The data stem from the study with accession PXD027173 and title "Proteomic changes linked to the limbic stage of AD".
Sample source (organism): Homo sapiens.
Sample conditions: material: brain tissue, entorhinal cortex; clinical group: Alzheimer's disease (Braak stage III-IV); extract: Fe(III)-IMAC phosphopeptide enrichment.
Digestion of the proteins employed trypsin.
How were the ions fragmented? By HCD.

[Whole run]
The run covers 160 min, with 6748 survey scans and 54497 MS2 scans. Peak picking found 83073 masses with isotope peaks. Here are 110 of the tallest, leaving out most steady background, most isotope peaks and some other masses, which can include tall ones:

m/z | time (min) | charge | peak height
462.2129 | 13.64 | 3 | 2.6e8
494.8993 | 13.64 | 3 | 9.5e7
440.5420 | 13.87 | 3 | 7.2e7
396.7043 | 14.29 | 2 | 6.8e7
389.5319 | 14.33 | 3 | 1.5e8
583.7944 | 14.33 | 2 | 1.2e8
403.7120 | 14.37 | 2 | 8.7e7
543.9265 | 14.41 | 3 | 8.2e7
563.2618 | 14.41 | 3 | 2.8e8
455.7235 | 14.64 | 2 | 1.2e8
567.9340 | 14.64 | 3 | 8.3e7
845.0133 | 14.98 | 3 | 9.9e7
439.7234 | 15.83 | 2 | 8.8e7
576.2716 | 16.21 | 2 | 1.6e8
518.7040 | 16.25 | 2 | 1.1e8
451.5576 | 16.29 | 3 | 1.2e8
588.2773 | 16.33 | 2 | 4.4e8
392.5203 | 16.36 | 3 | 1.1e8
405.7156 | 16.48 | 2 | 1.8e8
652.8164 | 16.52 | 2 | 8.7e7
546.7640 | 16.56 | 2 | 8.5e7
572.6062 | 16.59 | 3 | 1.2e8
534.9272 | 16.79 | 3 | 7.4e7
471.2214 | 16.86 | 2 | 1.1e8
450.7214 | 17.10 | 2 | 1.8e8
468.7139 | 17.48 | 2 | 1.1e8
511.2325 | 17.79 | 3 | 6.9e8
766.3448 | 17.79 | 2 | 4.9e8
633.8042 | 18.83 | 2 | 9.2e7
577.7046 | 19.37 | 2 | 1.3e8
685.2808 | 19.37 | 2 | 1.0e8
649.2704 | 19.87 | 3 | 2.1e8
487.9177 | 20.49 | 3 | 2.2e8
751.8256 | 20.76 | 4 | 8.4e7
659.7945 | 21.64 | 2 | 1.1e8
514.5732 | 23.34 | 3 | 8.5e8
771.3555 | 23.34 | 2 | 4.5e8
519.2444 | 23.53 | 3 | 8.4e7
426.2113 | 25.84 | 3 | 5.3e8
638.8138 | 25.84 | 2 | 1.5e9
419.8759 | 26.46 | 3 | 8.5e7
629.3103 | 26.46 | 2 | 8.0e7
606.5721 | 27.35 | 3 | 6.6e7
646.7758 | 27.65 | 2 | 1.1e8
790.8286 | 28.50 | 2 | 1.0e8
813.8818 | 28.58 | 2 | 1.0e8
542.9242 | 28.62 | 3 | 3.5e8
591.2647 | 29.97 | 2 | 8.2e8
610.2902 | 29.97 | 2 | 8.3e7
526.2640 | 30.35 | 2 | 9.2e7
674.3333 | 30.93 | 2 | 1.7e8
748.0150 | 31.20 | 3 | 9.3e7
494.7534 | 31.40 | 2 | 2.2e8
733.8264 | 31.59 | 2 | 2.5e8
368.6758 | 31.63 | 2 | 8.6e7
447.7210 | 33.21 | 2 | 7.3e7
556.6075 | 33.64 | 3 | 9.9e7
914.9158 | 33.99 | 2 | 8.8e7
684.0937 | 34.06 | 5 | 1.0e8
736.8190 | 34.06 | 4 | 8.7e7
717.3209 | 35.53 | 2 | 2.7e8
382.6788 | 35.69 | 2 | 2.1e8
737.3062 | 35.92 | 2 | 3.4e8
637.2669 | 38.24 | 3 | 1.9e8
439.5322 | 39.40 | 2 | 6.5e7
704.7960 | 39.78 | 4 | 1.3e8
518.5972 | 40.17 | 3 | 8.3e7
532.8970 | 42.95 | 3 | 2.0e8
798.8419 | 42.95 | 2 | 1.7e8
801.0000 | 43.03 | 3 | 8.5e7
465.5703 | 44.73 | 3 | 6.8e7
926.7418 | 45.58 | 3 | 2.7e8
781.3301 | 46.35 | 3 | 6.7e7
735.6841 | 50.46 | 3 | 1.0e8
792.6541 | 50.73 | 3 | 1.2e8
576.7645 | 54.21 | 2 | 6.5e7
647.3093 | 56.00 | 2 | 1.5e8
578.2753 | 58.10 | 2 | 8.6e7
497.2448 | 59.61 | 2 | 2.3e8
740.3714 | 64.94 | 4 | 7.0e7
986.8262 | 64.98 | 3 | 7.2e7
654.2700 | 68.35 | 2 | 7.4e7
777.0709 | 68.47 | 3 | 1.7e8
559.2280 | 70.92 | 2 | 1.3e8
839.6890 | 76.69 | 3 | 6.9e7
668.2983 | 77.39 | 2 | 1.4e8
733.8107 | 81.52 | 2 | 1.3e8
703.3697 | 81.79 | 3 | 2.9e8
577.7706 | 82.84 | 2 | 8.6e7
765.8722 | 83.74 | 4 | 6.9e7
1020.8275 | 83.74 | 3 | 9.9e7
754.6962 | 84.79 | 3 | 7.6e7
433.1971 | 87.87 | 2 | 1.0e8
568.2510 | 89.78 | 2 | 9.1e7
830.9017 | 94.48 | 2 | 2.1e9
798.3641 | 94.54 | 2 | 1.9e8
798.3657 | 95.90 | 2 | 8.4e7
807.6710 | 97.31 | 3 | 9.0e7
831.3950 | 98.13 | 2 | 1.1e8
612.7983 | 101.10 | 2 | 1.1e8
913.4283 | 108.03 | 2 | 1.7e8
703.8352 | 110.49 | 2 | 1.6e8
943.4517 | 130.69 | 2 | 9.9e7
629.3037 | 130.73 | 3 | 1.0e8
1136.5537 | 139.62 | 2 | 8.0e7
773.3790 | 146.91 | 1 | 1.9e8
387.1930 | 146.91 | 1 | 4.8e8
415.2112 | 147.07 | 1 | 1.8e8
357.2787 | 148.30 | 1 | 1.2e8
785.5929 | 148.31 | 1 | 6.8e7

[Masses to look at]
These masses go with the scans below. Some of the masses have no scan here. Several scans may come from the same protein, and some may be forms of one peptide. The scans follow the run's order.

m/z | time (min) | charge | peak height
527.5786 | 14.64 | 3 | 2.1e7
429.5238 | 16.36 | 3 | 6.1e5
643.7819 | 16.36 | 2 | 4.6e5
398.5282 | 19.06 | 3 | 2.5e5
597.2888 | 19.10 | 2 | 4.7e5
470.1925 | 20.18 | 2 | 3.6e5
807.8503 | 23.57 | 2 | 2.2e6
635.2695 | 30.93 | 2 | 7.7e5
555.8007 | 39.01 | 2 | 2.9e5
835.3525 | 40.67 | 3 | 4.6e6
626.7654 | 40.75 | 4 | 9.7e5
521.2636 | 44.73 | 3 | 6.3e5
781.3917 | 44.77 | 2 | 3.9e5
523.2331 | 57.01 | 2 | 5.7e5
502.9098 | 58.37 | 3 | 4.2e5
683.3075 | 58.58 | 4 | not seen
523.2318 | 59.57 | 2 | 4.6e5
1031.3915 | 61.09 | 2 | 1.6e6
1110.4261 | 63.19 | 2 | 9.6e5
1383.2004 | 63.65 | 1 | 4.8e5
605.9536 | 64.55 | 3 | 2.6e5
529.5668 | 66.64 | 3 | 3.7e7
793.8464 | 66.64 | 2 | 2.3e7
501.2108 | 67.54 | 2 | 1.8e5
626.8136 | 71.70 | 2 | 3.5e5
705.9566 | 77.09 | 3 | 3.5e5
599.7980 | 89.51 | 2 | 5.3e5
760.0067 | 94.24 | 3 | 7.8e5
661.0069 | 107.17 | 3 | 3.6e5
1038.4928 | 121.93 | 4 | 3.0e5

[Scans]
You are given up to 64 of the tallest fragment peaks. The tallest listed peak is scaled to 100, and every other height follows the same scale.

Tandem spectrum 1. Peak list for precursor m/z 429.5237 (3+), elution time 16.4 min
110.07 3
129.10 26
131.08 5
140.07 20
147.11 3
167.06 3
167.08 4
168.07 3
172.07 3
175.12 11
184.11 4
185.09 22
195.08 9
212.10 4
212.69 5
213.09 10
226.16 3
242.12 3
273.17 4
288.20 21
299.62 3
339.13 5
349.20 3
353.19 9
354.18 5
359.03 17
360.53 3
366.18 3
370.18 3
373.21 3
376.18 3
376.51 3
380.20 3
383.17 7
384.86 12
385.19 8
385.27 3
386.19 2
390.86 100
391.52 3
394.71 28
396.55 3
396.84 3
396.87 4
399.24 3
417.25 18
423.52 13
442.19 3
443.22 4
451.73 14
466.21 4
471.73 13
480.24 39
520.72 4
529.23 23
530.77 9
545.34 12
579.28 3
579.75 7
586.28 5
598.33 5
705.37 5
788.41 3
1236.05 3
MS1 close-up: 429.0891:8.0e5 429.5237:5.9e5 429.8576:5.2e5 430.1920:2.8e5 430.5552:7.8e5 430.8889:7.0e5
Interpreted peaks:
m/z 172.07: internal-GN
m/z 175.12: y1+
m/z 212.10: b2-H2O+
m/z 213.09: b2-NH3+
m/z 273.17: y4++
m/z 288.20: y2+
m/z 353.19: y5++
m/z 383.17: b4-H2O+
m/z 394.71: y6-H3PO4++
m/z 396.87: parent-H3PO4+++
m/z 399.24: y3-H2O+
m/z 417.25: y3+
m/z 423.52: parent-H2O+++
m/z 451.73: y7-H3PO4++
m/z 480.24: y8-H3PO4++
m/z 520.72: y8-NH3++
m/z 529.23: y8++
m/z 530.77: y9-H3PO4++
m/z 545.34: y4+
m/z 579.75: y9++
m/z 705.37: y5+
m/z 788.41: y6-H3PO4+
Best hit: QTGNT[+79.9663]C[+57.0215]KELR [99%]

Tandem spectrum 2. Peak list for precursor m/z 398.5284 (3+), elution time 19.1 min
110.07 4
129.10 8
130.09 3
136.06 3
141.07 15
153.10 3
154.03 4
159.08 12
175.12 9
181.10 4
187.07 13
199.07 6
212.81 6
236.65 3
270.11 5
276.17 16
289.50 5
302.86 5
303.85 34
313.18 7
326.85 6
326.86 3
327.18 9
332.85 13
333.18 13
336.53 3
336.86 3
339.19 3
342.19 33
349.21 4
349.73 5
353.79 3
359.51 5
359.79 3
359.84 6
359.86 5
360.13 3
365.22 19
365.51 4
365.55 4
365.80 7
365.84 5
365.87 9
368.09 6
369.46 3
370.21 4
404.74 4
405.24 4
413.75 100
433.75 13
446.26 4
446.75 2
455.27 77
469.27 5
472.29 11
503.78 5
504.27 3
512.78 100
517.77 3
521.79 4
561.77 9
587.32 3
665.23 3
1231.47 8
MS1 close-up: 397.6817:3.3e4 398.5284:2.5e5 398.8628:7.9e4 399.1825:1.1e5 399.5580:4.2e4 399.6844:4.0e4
Interpreted peaks:
m/z 159.08: a2+
m/z 175.12: y1+
m/z 187.07: b2+
m/z 236.65: y4++
m/z 270.11: b3-H3PO4+
m/z 276.17: y2+
m/z 365.22: y6++
m/z 365.87: parent-H3PO4+++
m/z 368.09: b3+
m/z 404.74: y7-H2O++
m/z 405.24: y7-NH3++
m/z 413.75: y7++
m/z 472.29: y4+
m/z 512.78: y9-H3PO4++
m/z 561.77: y9++
Best hit: ADT[+79.9663]PTRPVTR [99%]

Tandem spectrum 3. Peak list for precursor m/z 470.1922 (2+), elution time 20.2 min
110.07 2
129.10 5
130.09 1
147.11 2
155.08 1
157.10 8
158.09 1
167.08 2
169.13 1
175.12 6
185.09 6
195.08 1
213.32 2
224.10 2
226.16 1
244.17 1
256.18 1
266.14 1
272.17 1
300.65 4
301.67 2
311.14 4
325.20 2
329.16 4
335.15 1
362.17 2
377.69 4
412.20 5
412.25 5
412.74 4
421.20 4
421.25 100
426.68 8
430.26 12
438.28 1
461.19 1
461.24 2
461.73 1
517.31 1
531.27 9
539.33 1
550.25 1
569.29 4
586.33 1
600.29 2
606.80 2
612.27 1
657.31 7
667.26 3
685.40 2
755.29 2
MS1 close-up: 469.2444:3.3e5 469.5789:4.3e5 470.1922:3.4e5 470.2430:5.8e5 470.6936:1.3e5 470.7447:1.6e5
Interpreted peaks:
m/z 157.10: a2+
m/z 158.09: y1-NH3+
m/z 167.08: b2-H2O+
m/z 175.12: y1+
m/z 185.09: b2+
m/z 224.10: b3-H2O+
m/z 266.14: y4++
m/z 300.65: y5-H3PO4++
m/z 311.14: b4-H3PO4+
m/z 329.16: y6-H3PO4++
m/z 335.15: y2+
m/z 377.69: y7-H3PO4++
m/z 421.20: parent-H3PO4++
m/z 426.68: y7++
m/z 461.19: parent-H2O++
m/z 531.27: y4+
m/z 600.29: y5-H3PO4+
m/z 657.31: y6-H3PO4+
m/z 755.29: y6+
Best hit: SPGS[+79.9663]PVC[+57.0215]R [99%]

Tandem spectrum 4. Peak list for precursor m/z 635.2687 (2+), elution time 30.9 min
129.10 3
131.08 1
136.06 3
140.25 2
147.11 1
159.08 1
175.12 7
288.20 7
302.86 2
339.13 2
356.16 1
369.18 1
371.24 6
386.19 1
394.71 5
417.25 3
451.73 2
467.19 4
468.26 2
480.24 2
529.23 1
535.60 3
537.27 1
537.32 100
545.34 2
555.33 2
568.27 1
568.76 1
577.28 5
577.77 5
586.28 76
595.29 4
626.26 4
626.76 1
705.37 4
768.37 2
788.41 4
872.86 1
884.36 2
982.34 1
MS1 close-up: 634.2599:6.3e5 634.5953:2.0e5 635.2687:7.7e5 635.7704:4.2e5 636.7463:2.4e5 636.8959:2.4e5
Relative to scan 1, this peptide measures about 17.03 Da lighter. Shared peaks include that scan's y1+, y2+, y3+, y4+, y5+ and y8++.
Interpreted peaks:
m/z 131.08: internal-TG-CO
m/z 159.08: internal-TG
m/z 175.12: y1+
m/z 288.20: y2+
m/z 394.71: y6-H3PO4++
m/z 417.25: y3+
m/z 451.73: y7-H3PO4++
m/z 467.19: b5-H3PO4+
m/z 480.24: y8-H3PO4++
m/z 529.23: y8++
m/z 545.34: y4+
m/z 586.28: parent-H3PO4++
m/z 626.26: parent-H2O++
m/z 626.76: parent-NH3++
m/z 705.37: y5+
m/z 788.41: y6-H3PO4+
m/z 884.36: b8-H3PO4+
m/z 982.34: b8+
Best hit: [-17.0265]-QTGNT[+79.9663]C[+57.0215]KELR [99%]

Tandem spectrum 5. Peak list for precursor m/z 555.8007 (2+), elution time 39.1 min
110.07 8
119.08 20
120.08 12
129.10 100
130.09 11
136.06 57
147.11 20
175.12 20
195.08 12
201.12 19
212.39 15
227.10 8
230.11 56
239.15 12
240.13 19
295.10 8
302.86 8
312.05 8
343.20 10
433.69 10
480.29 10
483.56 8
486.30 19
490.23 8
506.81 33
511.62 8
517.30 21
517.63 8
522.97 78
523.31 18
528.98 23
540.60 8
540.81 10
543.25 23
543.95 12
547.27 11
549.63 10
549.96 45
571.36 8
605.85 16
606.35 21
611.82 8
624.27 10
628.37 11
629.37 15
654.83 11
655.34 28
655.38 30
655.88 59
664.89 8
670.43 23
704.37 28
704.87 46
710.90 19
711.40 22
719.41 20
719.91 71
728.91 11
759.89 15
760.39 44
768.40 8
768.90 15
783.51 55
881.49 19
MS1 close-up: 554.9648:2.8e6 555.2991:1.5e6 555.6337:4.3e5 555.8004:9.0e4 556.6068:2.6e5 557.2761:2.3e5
Interpreted peaks:
m/z 129.10: y1-H2O+
m/z 130.09: y1-NH3+
m/z 147.11: y1+
m/z 230.11: b2+
m/z 343.20: b3+
m/z 506.81: parent-H3PO4++
m/z 571.36: y5-H3PO4+
m/z 670.43: y6-H3PO4+
m/z 768.40: y6+
m/z 783.51: y7-H3PO4+
m/z 881.49: y7+
Best hit: TQLVS[+79.9663]NLKK [99%]

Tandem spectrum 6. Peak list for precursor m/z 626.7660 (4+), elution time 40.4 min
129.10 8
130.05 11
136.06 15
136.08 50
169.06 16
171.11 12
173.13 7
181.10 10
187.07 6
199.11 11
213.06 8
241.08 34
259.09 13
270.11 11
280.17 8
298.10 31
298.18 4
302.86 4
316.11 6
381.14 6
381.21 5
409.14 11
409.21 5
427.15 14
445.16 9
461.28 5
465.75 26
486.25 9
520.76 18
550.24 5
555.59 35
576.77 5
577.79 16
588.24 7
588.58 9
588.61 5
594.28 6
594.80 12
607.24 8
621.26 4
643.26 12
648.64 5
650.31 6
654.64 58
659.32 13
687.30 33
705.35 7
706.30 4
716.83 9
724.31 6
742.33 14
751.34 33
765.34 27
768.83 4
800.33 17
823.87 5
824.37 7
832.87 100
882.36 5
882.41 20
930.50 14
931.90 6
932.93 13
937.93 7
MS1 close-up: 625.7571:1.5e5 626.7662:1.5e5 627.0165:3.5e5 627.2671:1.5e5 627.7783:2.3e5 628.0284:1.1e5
Interpreted peaks:
m/z 129.10: y1-H2O+
m/z 136.08: Y immonium
m/z 169.06: b2-H2O+
m/z 171.11: internal-PT-CO
m/z 181.10: internal-PT-H2O
m/z 187.07: b2+
m/z 199.11: internal-PT
m/z 241.08: internal-EE-H2O
m/z 259.09: internal-EE
m/z 280.17: internal-PTV-H2O
m/z 298.10: b3-H2O+
m/z 298.18: internal-PTV
m/z 316.11: b3+
m/z 427.15: b4-H2O+
m/z 445.16: b4+
m/z 461.28: y4+
m/z 465.75: y8++
m/z 588.24: y14+++
m/z 588.58: y14+++ isotope
m/z 594.80: y10++
m/z 621.26: y15+++
m/z 643.26: b6+
m/z 650.31: y11-H2O++
m/z 659.32: y11++
m/z 687.30: y17+++
m/z 705.35: y6+
m/z 716.83: y12++
m/z 724.31: b7-H2O+
m/z 742.33: b7+
m/z 751.34: y13-H3PO4++
m/z 800.33: y13++
m/z 832.87: y14-H3PO4++
m/z 882.41: y15-H3PO4++
m/z 930.50: y8+
m/z 932.93: y16-H3PO4++
Best hit: EGEEPTVYS[+79.9663]DEEEPKDESARK [99%]

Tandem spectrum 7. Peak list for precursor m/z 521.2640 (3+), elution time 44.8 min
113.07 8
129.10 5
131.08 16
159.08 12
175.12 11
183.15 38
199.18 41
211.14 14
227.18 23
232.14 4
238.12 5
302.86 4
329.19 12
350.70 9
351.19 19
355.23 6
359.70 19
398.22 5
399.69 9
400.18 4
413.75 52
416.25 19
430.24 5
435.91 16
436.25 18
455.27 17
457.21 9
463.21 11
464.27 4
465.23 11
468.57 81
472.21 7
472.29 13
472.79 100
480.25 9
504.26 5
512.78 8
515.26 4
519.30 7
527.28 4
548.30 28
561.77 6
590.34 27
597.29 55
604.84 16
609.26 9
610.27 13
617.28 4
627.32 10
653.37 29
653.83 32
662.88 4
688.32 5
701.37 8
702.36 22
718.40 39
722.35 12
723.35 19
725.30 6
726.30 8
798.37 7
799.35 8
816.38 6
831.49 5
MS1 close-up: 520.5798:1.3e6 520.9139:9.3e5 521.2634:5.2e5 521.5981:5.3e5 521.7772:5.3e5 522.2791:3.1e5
Against scan 2, the neutral mass is about 368.21 Da heavier. Recurring here: that scan's y1+, y4+, y7++ and y9++.
Interpreted peaks:
m/z 131.08: a2+
m/z 159.08: b2+
m/z 175.12: y1+
m/z 238.12: b3-H2O+
m/z 413.75: y7++
m/z 468.57: y12+++
m/z 472.29: y4+
m/z 504.26: y8++
m/z 512.78: y9-H3PO4++
m/z 515.26: parent-H2O+++
m/z 548.30: y10-H3PO4++
m/z 561.77: y9++
m/z 597.29: y10++
m/z 604.84: y11-H3PO4++
m/z 653.37: y12-H3PO4++
m/z 653.83: y11++
m/z 702.36: y12++
Best hit: GTPLADT[+79.9663]PTRPVTR [99%]

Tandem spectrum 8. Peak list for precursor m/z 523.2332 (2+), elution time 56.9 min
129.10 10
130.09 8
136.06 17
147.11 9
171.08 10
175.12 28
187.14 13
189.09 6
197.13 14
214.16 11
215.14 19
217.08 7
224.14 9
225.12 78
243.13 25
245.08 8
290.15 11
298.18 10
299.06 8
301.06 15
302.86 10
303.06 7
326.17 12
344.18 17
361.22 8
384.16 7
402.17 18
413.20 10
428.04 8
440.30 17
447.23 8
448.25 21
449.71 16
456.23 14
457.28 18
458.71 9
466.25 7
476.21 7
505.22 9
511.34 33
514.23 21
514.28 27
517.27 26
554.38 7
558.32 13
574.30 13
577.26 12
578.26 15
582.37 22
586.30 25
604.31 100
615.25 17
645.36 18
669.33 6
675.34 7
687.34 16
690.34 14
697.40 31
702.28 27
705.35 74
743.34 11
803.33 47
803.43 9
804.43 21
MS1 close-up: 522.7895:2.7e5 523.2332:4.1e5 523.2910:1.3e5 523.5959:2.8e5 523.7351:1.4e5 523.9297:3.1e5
Interpreted peaks:
m/z 171.08: internal-TS-H2O
m/z 175.12: y1+
m/z 189.09: internal-TS
m/z 215.14: a2+
m/z 225.12: b2-H2O+
m/z 243.13: b2+
m/z 326.17: b3-H2O+
m/z 344.18: b3+
m/z 361.22: y3+
m/z 402.17: y7++
m/z 413.20: b4-H2O+
m/z 448.25: y4+
m/z 449.71: y8-H2O++
m/z 458.71: y8++
m/z 514.23: parent-H2O++
m/z 517.27: y5-H3PO4+
m/z 604.31: y6-H3PO4+
m/z 615.25: y5+
m/z 702.28: y6+
m/z 705.35: y7-H3PO4+
m/z 803.33: y7+
Best hit: [+42.0106]-SLTSS[+79.9663]SSVR [95%]
Probably co-isolated: QLLLTADDR (2+, m/z 522.79): y2+ 290.15, y4+ 476.21, y5+ 577.26, y6+ 690.34, y7+ 803.43

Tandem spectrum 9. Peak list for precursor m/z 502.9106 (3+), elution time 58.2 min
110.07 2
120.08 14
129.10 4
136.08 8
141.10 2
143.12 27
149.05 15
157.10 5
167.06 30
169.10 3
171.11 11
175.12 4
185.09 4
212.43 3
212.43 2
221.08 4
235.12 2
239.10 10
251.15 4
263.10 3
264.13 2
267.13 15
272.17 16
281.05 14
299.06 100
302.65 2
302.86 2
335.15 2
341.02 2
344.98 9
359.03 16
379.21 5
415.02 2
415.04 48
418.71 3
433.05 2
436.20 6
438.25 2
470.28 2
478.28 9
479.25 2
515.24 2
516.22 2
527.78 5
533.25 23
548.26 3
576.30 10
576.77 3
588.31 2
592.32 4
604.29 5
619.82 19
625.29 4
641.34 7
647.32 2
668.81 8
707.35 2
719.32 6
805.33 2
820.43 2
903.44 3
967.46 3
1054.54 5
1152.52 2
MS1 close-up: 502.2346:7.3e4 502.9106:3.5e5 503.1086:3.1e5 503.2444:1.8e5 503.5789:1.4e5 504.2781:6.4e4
Interpreted peaks:
m/z 110.07: H immonium
m/z 120.08: F immonium
m/z 136.08: Y immonium
m/z 175.12: y1+
m/z 251.15: b2+
m/z 267.13: y4++
m/z 302.65: y5++
m/z 335.15: y2+
m/z 379.21: b3+
m/z 436.20: y3+
m/z 478.28: b4+
m/z 515.24: y4-H2O+
m/z 516.22: y4-NH3+
m/z 533.25: y4+
m/z 604.29: y5+
m/z 641.34: b5+
m/z 719.32: y6+
m/z 903.44: b7+
Best hit: LHQVYFDAPTC[+57.0215]R [99%]

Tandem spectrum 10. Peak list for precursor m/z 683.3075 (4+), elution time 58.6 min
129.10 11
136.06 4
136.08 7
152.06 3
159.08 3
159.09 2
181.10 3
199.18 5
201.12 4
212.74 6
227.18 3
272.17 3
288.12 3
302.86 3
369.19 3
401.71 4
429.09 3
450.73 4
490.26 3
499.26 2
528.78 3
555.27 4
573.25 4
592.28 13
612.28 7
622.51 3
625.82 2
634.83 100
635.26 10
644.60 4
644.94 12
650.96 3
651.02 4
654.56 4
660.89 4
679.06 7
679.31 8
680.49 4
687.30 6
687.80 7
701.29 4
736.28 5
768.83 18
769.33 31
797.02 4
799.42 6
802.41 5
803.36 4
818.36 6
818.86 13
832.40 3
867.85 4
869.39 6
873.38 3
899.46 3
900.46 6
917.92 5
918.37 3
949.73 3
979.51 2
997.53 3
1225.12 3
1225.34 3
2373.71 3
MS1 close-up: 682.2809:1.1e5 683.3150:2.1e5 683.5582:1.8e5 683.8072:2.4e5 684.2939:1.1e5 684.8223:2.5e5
Interpreted peaks:
m/z 136.08: Y immonium
m/z 199.18: a2+
m/z 227.18: b2+
m/z 288.12: internal-ESA
m/z 401.71: y7++
m/z 490.26: b9-H2O++
m/z 499.26: b9++
m/z 644.60: y16+++
m/z 679.06: parent-NH3++++
m/z 679.31: parent-NH3++++ isotope
m/z 687.30: y12-H3PO4++
m/z 687.80: y12-H3PO4++ isotope
m/z 736.28: y12++
m/z 768.83: y13-H3PO4++
m/z 769.33: y13-H3PO4++ isotope
m/z 799.42: b7+
m/z 802.41: y7+
m/z 818.36: y14-H3PO4++
m/z 818.86: y14-H3PO4++ isotope
m/z 979.51: b9-H2O+
m/z 997.53: b9+
Best hit: LLKEGEEPTVYS[+79.9663]DEEEPKDESAR [90%]

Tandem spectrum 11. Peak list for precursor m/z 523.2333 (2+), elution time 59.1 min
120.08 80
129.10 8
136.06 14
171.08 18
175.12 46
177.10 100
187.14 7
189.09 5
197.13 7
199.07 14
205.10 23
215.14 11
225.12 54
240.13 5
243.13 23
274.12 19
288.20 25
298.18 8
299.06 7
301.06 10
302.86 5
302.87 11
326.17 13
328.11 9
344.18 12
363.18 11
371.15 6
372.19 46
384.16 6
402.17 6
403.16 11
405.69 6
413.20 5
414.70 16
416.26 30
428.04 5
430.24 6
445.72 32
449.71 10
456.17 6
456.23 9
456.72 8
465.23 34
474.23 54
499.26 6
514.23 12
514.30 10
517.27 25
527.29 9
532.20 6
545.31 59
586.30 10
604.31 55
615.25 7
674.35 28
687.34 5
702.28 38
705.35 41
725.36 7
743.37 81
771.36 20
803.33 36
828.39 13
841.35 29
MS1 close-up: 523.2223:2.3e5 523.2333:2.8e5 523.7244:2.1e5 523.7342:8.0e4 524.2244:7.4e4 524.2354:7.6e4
Same precursor as scan 8, but 2 min later. A modification may sit on another residue here, which would move the fragments between the two sites. Recurring here: scan 8's b2+, b3+, y1+, y5+, y6+, y7+ and y7++.
Interpreted peaks:
m/z 175.12: y1+
m/z 215.14: a2+
m/z 225.12: b2-H2O+
m/z 243.13: b2+
m/z 326.17: b3-H2O+
m/z 344.18: b3+
m/z 402.17: y7++
m/z 413.20: b4-H2O+
m/z 430.24: y4-H3PO4+
m/z 449.71: y8-H2O++
m/z 514.23: parent-H2O++
m/z 517.27: y5-H3PO4+
m/z 604.31: y6-H3PO4+
m/z 615.25: y5+
m/z 702.28: y6+
m/z 705.35: y7-H3PO4+
m/z 803.33: y7+
Best hit: [+42.0106]-SLTSSS[+79.9663]SVR [65%] / [+42.0106]-SLTSSSS[+79.9663]VR [25%] / [+42.0106]-SLTSS[+79.9663]SSVR [10%]
These differ only in where the modification sits.

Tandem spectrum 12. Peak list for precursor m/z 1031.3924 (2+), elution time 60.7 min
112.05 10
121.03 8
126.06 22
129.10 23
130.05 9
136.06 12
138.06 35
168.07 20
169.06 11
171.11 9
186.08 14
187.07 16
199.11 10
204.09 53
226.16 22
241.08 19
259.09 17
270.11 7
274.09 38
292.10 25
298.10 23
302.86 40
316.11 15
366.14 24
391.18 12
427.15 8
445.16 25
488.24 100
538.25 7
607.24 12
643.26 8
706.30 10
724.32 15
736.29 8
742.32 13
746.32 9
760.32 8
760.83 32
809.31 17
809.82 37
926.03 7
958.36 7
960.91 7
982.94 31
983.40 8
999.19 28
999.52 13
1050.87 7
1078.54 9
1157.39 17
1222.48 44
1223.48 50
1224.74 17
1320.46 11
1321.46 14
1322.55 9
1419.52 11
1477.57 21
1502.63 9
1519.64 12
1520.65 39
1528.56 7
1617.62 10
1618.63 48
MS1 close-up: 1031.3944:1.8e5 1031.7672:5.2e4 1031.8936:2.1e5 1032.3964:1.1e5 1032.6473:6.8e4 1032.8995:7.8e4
Relative to scan 6, this peptide measures about 442.26 Da lighter. Shared peaks include that scan's b2+, b3+, b4+, b6+ and b7+. Moved by the same mass: that scan's y8+ to 488.24 (y4+ here).
Interpreted peaks:
m/z 130.05: y1-H2O+
m/z 169.06: b2-H2O+
m/z 187.07: b2+
m/z 298.10: b3-H2O+
m/z 316.11: b3+
m/z 391.18: y3+
m/z 427.15: b4-H2O+
m/z 445.16: b4+
m/z 488.24: y4+
m/z 643.26: b6+
m/z 724.32: b7-H2O+
m/z 742.32: b7+
m/z 746.32: y6+
m/z 760.32: y13-H3PO4++
m/z 809.31: y13++
m/z 958.36: y16-NH3++
m/z 1157.39: y9+
m/z 1222.48: y10-H3PO4+
m/z 1223.48: y10-H3PO4+ isotope
m/z 1320.46: y10+
m/z 1321.46: y10+ isotope
m/z 1419.52: y11+
m/z 1519.64: y13-H3PO4+
m/z 1617.62: y13+
Best hit: EGEEPTVYS[+79.9663]DEEEPKDE [99%]

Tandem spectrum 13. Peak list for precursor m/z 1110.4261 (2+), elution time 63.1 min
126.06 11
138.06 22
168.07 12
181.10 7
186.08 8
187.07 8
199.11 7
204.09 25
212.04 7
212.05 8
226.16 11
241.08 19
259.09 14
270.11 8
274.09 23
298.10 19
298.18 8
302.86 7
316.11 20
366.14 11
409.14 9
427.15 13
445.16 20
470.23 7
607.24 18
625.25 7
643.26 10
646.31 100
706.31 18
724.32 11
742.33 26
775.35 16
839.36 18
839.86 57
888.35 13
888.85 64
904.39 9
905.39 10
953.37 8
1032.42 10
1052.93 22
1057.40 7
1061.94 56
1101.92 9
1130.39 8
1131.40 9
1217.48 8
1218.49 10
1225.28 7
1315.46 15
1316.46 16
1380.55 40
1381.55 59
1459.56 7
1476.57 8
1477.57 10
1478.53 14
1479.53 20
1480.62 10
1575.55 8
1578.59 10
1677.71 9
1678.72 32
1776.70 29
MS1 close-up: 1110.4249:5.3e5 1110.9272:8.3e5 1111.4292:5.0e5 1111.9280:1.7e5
Against scan 12, this peptide measures about 158.07 Da heavier. Shared peaks include that scan's b2+, b3+, b4+, b6+ and b7+. Shifted by that mass, divided by the ion's charge: scan 12's y4+ to 646.31 (y6+ here), y6+ to 904.39 (y8+ here), y9+ to 1315.46 (y11+ here), y10+ to 1478.53 (y12+ here), y13++ to 888.35 (y15++ here).
Interpreted peaks:
m/z 187.07: b2+
m/z 298.10: b3-H2O+
m/z 298.18: internal-PTV
m/z 316.11: b3+
m/z 427.15: b4-H2O+
m/z 445.16: b4+
m/z 470.23: internal-EPKD
m/z 625.25: b6-H2O+
m/z 643.26: b6+
m/z 646.31: y6+
m/z 724.32: b7-H2O+
m/z 742.33: b7+
m/z 775.35: y7+
m/z 839.36: y15-H3PO4++
m/z 888.35: y15++
m/z 904.39: y8+
m/z 905.39: b8+
m/z 1101.92: parent-NH3++
m/z 1217.48: y11-H3PO4+
m/z 1218.49: b11-H3PO4+
m/z 1315.46: y11+
m/z 1316.46: b11+
m/z 1380.55: y12-H3PO4+
m/z 1381.55: y12-H3PO4+ isotope
m/z 1476.57: b13-H3PO4+
m/z 1477.57: b13-H3PO4+ isotope
m/z 1478.53: y12+
m/z 1479.53: y12+ isotope
m/z 1677.71: y15-H3PO4+
Best hit: EGEEPTVYS[+79.9663]DEEEPKDESA [99%]

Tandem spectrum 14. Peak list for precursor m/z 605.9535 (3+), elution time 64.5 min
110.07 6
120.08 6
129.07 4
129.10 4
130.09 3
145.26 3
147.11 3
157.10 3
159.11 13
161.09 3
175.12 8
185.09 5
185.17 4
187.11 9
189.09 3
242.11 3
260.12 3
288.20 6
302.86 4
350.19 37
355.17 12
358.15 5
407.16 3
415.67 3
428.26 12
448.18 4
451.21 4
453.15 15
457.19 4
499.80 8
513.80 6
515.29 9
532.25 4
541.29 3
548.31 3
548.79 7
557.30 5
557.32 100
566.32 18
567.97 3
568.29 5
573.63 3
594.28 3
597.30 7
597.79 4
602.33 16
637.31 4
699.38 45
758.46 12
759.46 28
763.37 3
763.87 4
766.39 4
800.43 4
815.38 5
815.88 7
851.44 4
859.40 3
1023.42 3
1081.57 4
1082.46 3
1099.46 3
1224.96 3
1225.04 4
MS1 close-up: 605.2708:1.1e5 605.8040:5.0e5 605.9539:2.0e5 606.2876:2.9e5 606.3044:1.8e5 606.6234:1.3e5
Interpreted peaks:
m/z 110.07: H immonium
m/z 120.08: F immonium
m/z 159.11: a2+
m/z 175.12: y1+
m/z 187.11: b2+
m/z 242.11: internal-SPG
m/z 350.19: y7++
m/z 428.26: y4+
m/z 515.29: y5+
m/z 541.29: y11++
m/z 568.29: b5+
m/z 602.33: y6+
m/z 637.31: b6-H3PO4+
m/z 699.38: y7+
m/z 766.39: y15-H3PO4++
m/z 800.43: y8+
m/z 815.38: y15++
m/z 815.88: y15++ isotope
m/z 1081.57: y11+
m/z 1099.46: b10-H2O+
Best hit: VSPFHS[+79.9663]PPSTPSSPGVR [99%]

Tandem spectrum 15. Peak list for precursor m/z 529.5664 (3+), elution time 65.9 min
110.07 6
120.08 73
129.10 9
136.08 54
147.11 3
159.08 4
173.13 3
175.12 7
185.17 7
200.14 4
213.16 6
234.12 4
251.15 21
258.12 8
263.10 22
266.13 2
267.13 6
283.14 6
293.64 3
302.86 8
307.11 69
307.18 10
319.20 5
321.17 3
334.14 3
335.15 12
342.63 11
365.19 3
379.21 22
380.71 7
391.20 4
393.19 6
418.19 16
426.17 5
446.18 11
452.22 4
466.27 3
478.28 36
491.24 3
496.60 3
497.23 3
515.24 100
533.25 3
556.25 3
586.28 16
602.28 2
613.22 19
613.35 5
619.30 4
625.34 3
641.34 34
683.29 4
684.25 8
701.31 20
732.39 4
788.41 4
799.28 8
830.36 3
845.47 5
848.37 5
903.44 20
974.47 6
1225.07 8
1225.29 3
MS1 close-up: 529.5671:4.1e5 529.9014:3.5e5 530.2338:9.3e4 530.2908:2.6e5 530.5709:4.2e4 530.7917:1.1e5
Compared with scan 9, the neutral mass is about 79.97 Da heavier. Shared peaks include scan 9's b2+, b3+, b4+, b5+, b7+, y1+ and y2+. Moved by the same mass, divided by the ion's charge: scan 9's y4+ to 613.22, y4++ to 307.11, y5+ to 684.25, y5++ to 342.63, y6+ to 799.28.
Interpreted peaks:
m/z 110.07: H immonium
m/z 120.08: F immonium
m/z 136.08: Y immonium
m/z 175.12: y1+
m/z 251.15: b2+
m/z 258.12: y4-H3PO4++
m/z 263.10: internal-FD
m/z 266.13: internal-HQ
m/z 293.64: y5-H3PO4++
m/z 307.11: y4++
m/z 321.17: b5++
m/z 334.14: internal-FDA
m/z 335.15: y2+
m/z 342.63: y5++
m/z 365.19: internal-HQV
m/z 379.21: b3+
m/z 391.20: internal-QVY
m/z 418.19: y3-H3PO4+
m/z 426.17: internal-YFD
m/z 446.18: y10+++
m/z 452.22: b7++
m/z 478.28: b4+
m/z 515.24: y4-H3PO4+
m/z 586.28: y5-H3PO4+
m/z 613.22: y4+
m/z 613.35: a5+
m/z 641.34: b5+
m/z 684.25: y5+
m/z 701.31: y6-H3PO4+
m/z 788.41: b6+
m/z 799.28: y6+
m/z 848.37: y7-H3PO4+
m/z 903.44: b7+
m/z 974.47: b8+
Best hit: LHQVYFDAPT[+79.9663]C[+57.0215]R [99%]

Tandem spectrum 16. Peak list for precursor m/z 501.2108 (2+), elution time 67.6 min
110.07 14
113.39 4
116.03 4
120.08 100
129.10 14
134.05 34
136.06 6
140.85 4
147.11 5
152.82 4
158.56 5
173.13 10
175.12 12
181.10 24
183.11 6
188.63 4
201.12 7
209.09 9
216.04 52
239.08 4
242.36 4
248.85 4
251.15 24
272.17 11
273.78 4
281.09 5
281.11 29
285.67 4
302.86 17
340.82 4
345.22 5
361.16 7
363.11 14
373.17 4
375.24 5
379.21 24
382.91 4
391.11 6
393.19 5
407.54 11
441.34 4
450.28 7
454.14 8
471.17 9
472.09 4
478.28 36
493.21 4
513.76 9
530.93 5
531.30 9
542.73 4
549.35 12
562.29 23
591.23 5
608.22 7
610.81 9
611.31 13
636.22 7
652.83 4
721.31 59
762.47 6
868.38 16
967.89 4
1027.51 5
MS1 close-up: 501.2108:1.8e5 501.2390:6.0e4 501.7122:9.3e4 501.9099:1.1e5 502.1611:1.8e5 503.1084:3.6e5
Compared with scan 15, this peptide measures about 585.27 Da lighter. Shared peaks include that scan's b2+, b3+ and b4+.
Interpreted peaks:
m/z 110.07: H immonium
m/z 116.03: y1-H2O+
m/z 120.08: F immonium
m/z 134.05: y1+
m/z 216.04: Y(ph) immonium
m/z 251.15: b2+
m/z 281.11: y2+
m/z 361.16: b5++
m/z 363.11: internal-Y[+79.9663]F-CO
m/z 379.21: b3+
m/z 391.11: internal-Y[+79.9663]F
m/z 450.28: a4+
m/z 471.17: internal-QVY[+79.9663]
m/z 478.28: b4+
m/z 608.22: internal-HQVY[+79.9663]
m/z 721.31: b5+
m/z 868.38: b6+
Best hit: LHQVY[+79.9663]FD [95%]

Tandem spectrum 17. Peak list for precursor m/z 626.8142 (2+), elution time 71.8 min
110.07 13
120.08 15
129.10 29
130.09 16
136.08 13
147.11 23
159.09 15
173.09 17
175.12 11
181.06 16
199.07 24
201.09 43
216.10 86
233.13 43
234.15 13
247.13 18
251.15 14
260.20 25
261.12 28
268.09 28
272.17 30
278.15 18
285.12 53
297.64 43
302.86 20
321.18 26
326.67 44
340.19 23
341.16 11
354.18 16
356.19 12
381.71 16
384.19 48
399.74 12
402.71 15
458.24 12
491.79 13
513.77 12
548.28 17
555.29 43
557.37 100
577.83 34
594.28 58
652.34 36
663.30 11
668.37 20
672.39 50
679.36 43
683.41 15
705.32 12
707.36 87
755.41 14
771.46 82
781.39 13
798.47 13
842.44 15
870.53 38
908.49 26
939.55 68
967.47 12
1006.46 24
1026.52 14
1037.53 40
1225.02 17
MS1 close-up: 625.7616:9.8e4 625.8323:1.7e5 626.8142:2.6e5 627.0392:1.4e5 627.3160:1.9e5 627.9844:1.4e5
Interpreted peaks:
m/z 129.10: y1-H2O+
m/z 130.09: y1-NH3+
m/z 147.11: y1+
m/z 199.07: b2-NH3+
m/z 216.10: b2+
m/z 260.20: y2+
m/z 285.12: b3-H3PO4+
m/z 384.19: b4-H3PO4+
m/z 557.37: y5+
m/z 577.83: parent-H3PO4++
m/z 672.39: y6+
m/z 771.46: y7+
m/z 870.53: y8+
m/z 939.55: y9-H3PO4+
m/z 1037.53: y9+
Best hit: SQS[+79.9663]VVDPTVLK [99%]

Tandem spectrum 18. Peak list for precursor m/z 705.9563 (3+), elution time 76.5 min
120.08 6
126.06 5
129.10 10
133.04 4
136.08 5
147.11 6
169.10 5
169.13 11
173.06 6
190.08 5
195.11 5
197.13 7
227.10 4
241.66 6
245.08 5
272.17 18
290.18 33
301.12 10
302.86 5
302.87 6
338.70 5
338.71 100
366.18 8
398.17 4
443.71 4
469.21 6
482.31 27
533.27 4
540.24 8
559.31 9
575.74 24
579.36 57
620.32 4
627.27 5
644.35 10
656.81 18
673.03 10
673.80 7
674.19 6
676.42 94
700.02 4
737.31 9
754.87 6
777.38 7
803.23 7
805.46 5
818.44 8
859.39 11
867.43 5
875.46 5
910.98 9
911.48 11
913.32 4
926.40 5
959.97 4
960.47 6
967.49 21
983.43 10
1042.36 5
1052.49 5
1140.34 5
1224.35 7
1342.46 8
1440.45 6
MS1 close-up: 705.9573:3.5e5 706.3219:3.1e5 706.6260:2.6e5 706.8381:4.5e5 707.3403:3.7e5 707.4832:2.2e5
Interpreted peaks:
m/z 169.10: internal-PA
m/z 173.06: b2+
m/z 195.11: internal-PP
m/z 227.10: internal-EP
m/z 241.66: y4++
m/z 245.08: internal-DE
m/z 272.17: y2+
m/z 290.18: y5++
m/z 301.12: b3+
m/z 338.71: y6++
m/z 398.17: b4+
m/z 469.21: b5+
m/z 482.31: y4+
m/z 540.24: b6+
m/z 579.36: y5+
m/z 627.27: b7+
m/z 676.42: y6+
m/z 805.46: y7+
m/z 859.39: y17-H3PO4++
m/z 1342.46: b14-H3PO4+
m/z 1440.45: b14+
Best hit: GDQPAASGDS[+79.9663]DDDEPPPLPR [90%] / GDQPAAS[+79.9663]GDSDDDEPPPLPR [10%]
These differ only in where the modification sits.

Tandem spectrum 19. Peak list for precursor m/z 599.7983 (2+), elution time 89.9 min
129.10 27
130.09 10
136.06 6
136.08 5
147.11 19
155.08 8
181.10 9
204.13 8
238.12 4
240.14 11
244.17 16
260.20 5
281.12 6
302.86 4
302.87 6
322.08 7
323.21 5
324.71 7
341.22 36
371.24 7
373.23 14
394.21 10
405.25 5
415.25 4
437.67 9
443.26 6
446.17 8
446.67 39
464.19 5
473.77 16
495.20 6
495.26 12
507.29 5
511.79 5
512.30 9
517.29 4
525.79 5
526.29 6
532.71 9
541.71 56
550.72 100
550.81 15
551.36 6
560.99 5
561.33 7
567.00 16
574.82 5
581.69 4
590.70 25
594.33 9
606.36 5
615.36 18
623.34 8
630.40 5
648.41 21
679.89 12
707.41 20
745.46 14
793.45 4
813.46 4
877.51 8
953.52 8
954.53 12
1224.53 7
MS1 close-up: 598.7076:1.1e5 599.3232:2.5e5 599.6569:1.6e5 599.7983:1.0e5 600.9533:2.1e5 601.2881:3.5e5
Interpreted peaks:
m/z 129.10: y1-H2O+
m/z 130.09: y1-NH3+
m/z 136.08: Y immonium
m/z 147.11: y1+
m/z 155.08: b2+
m/z 204.13: y2+
m/z 281.12: b4-H3PO4+
m/z 322.08: b3+
m/z 394.21: b5-H3PO4+
m/z 473.77: y9-H3PO4++
m/z 495.26: y4+
m/z 507.29: b6-H3PO4+
m/z 550.81: parent-H3PO4++
m/z 594.33: y5+
m/z 606.36: b7-H3PO4+
m/z 707.41: y6+
m/z 877.51: y8+
Best hit: GPS[+79.9663]GLLVYQGK [99%]

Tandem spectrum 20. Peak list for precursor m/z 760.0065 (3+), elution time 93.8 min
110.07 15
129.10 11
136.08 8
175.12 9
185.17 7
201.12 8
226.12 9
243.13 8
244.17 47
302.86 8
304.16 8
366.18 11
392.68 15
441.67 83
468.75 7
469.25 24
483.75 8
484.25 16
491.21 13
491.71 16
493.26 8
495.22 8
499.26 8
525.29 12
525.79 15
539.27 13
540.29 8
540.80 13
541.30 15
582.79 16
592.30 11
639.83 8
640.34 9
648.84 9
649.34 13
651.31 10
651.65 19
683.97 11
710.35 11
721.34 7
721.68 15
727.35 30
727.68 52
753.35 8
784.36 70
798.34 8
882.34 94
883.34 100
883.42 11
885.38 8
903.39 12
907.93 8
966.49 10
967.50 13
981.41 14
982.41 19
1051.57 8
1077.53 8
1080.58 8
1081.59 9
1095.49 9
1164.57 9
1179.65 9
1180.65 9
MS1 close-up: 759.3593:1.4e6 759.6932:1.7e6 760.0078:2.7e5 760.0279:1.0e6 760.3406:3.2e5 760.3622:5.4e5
Interpreted peaks:
m/z 110.07: H immonium
m/z 129.10: y1-H2O+
m/z 201.12: a2+
m/z 244.17: y2+
m/z 366.18: b3+
m/z 495.22: b4+
m/z 539.27: y10-H3PO4++
m/z 582.79: y11-H3PO4++
m/z 683.97: y18+++
m/z 710.35: y6+
m/z 727.35: parent-H3PO4+++
m/z 727.68: parent-H3PO4+++ isotope
m/z 798.34: b7-H2O+
m/z 885.38: b8-H2O+
m/z 903.39: b8+
m/z 907.93: y17-H3PO4++
m/z 1077.53: y10-H3PO4+
m/z 1164.57: y11-H3PO4+
Best hit: DLHESSFSLSGS[+79.9663]QIDDHVPK [85%]

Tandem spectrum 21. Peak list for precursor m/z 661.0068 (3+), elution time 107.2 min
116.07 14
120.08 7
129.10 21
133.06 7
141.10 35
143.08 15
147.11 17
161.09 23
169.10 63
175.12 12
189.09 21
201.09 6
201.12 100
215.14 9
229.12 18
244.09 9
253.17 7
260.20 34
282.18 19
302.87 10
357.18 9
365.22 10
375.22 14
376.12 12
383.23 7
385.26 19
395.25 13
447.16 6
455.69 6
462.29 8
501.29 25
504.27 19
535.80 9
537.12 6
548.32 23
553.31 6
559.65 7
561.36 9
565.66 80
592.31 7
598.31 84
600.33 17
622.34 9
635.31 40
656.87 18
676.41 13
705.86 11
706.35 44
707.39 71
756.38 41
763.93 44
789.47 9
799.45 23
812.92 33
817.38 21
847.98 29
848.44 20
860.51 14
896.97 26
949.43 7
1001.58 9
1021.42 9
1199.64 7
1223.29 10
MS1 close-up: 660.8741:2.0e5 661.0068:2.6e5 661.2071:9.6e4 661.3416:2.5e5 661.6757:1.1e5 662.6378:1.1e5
Interpreted peaks:
m/z 161.09: a2+
m/z 175.12: y1+
m/z 189.09: b2+
m/z 282.18: internal-PAI
m/z 357.18: b4+
m/z 383.23: internal-TPAI
m/z 385.26: y3+
m/z 395.25: y6++
m/z 501.29: y8++
m/z 535.80: y9-H3PO4++
m/z 548.32: y4+
m/z 598.31: y15+++
m/z 600.33: y10-H3PO4++
m/z 656.87: y11-H3PO4++
m/z 676.41: y5+
m/z 705.86: y11++
m/z 707.39: y12-H3PO4++
m/z 756.38: y12++
m/z 763.93: y13-H3PO4++
m/z 799.45: y14-H3PO4++
m/z 812.92: y13++
m/z 847.98: y15-H3PO4++
m/z 848.44: y14++
m/z 896.97: y15++
m/z 1001.58: y8+
m/z 1199.64: y10-H3PO4+
Best hit: STPAITLES[+79.9663]PDIKYPLR [99%]

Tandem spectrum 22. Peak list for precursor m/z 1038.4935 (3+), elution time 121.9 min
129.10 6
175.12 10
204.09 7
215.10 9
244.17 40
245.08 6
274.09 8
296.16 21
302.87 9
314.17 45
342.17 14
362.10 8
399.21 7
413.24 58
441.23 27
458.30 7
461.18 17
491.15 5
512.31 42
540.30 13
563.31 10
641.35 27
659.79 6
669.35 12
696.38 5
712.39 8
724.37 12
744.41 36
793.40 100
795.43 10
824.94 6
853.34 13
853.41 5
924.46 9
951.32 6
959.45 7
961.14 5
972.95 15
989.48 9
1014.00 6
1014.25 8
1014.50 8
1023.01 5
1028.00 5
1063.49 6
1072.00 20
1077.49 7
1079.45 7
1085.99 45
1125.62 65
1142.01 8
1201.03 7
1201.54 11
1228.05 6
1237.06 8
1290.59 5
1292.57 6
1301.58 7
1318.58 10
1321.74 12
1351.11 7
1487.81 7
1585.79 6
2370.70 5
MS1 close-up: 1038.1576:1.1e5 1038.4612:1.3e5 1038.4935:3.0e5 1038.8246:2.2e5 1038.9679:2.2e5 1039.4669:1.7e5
Interpreted peaks: none
Best hit: no reliable match

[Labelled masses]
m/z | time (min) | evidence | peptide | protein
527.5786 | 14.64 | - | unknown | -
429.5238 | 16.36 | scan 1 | QTGNT[+79.9663]C[+57.0215]KELR | SYP
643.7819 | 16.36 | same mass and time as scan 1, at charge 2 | QTGNT[+79.9663]C[+57.0215]KELR | SYP
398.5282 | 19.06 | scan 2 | ADT[+79.9663]PTRPVTR | DPYSL5
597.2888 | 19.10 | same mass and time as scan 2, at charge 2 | ADT[+79.9663]PTRPVTR | DPYSL5
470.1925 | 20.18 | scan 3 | SPGS[+79.9663]PVC[+57.0215]R | GLCCI1
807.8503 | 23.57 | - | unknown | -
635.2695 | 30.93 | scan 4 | [-17.0265]-QTGNT[+79.9663]C[+57.0215]KELR | SYP
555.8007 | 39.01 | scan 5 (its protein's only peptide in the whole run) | TQLVS[+79.9663]NLKK | GOT2 (rests on one peptide)
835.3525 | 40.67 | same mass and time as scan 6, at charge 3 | EGEEPTVYS[+79.9663]DEEEPKDESARK | PGRMC1
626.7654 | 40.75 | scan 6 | EGEEPTVYS[+79.9663]DEEEPKDESARK | PGRMC1
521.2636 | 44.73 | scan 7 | GTPLADT[+79.9663]PTRPVTR | DPYSL5
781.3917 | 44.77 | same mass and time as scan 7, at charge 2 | GTPLADT[+79.9663]PTRPVTR | DPYSL5
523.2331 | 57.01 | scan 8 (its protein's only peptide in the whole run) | [+42.0106]-SLTSS[+79.9663]SSVR | CISD1 (rests on one peptide)
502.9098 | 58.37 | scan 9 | LHQVYFDAPTC[+57.0215]R | SYP
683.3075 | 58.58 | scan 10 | LLKEGEEPTVYS[+79.9663]DEEEPKDESAR | PGRMC1
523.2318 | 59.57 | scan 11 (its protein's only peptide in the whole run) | [+42.0106]-SLTSSS[+79.9663]SVR (site uncertain) | CISD1 (rests on one peptide)
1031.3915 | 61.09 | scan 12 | EGEEPTVYS[+79.9663]DEEEPKDE | PGRMC1
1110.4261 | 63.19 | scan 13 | EGEEPTVYS[+79.9663]DEEEPKDESA | PGRMC1
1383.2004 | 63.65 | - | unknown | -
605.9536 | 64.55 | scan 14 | VSPFHS[+79.9663]PPSTPSSPGVR | RCSD1
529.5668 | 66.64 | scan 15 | LHQVYFDAPT[+79.9663]C[+57.0215]R | SYP
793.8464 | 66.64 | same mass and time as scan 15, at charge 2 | LHQVYFDAPT[+79.9663]C[+57.0215]R | SYP
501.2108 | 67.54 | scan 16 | LHQVY[+79.9663]FD | SYP
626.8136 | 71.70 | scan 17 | SQS[+79.9663]VVDPTVLK | CLVS2
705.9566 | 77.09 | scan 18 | GDQPAASGDS[+79.9663]DDDEPPPLPR (site uncertain) | PGRMC1
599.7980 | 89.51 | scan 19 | GPS[+79.9663]GLLVYQGK | CYB5R3
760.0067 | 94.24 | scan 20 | DLHESSFSLSGS[+79.9663]QIDDHVPK | DPYSL5
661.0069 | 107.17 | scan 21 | STPAITLES[+79.9663]PDIKYPLR | CYB5R3
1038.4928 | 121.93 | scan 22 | unknown | -

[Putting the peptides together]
- Scans 1, 4, 9, 15 and 16: 3 peptides of Synaptophysin (SYP, P08247). These scans cover residues 77-88 and 185-194 of its 313 residues.
- Scans 2, 7 and 20: 3 peptides of Dihydropyrimidinase-related protein 5 (DPYSL5, Q9BPU6). These scans cover residues 508-521 and 527-546 of its 564 residues.
- Scans 6, 10, 12, 13 and 18: 5 peptides of Membrane-associated progesterone receptor component 1 (PGRMC1, O00264). These scans cover residues 48-67 and 170-193 of its 195 residues.
- Scans 19 and 21: 2 peptides of NADH-cytochrome b5 reductase 3 (CYB5R3, P00387). These scans cover residues 30-46 and 144-154 of its 301 residues.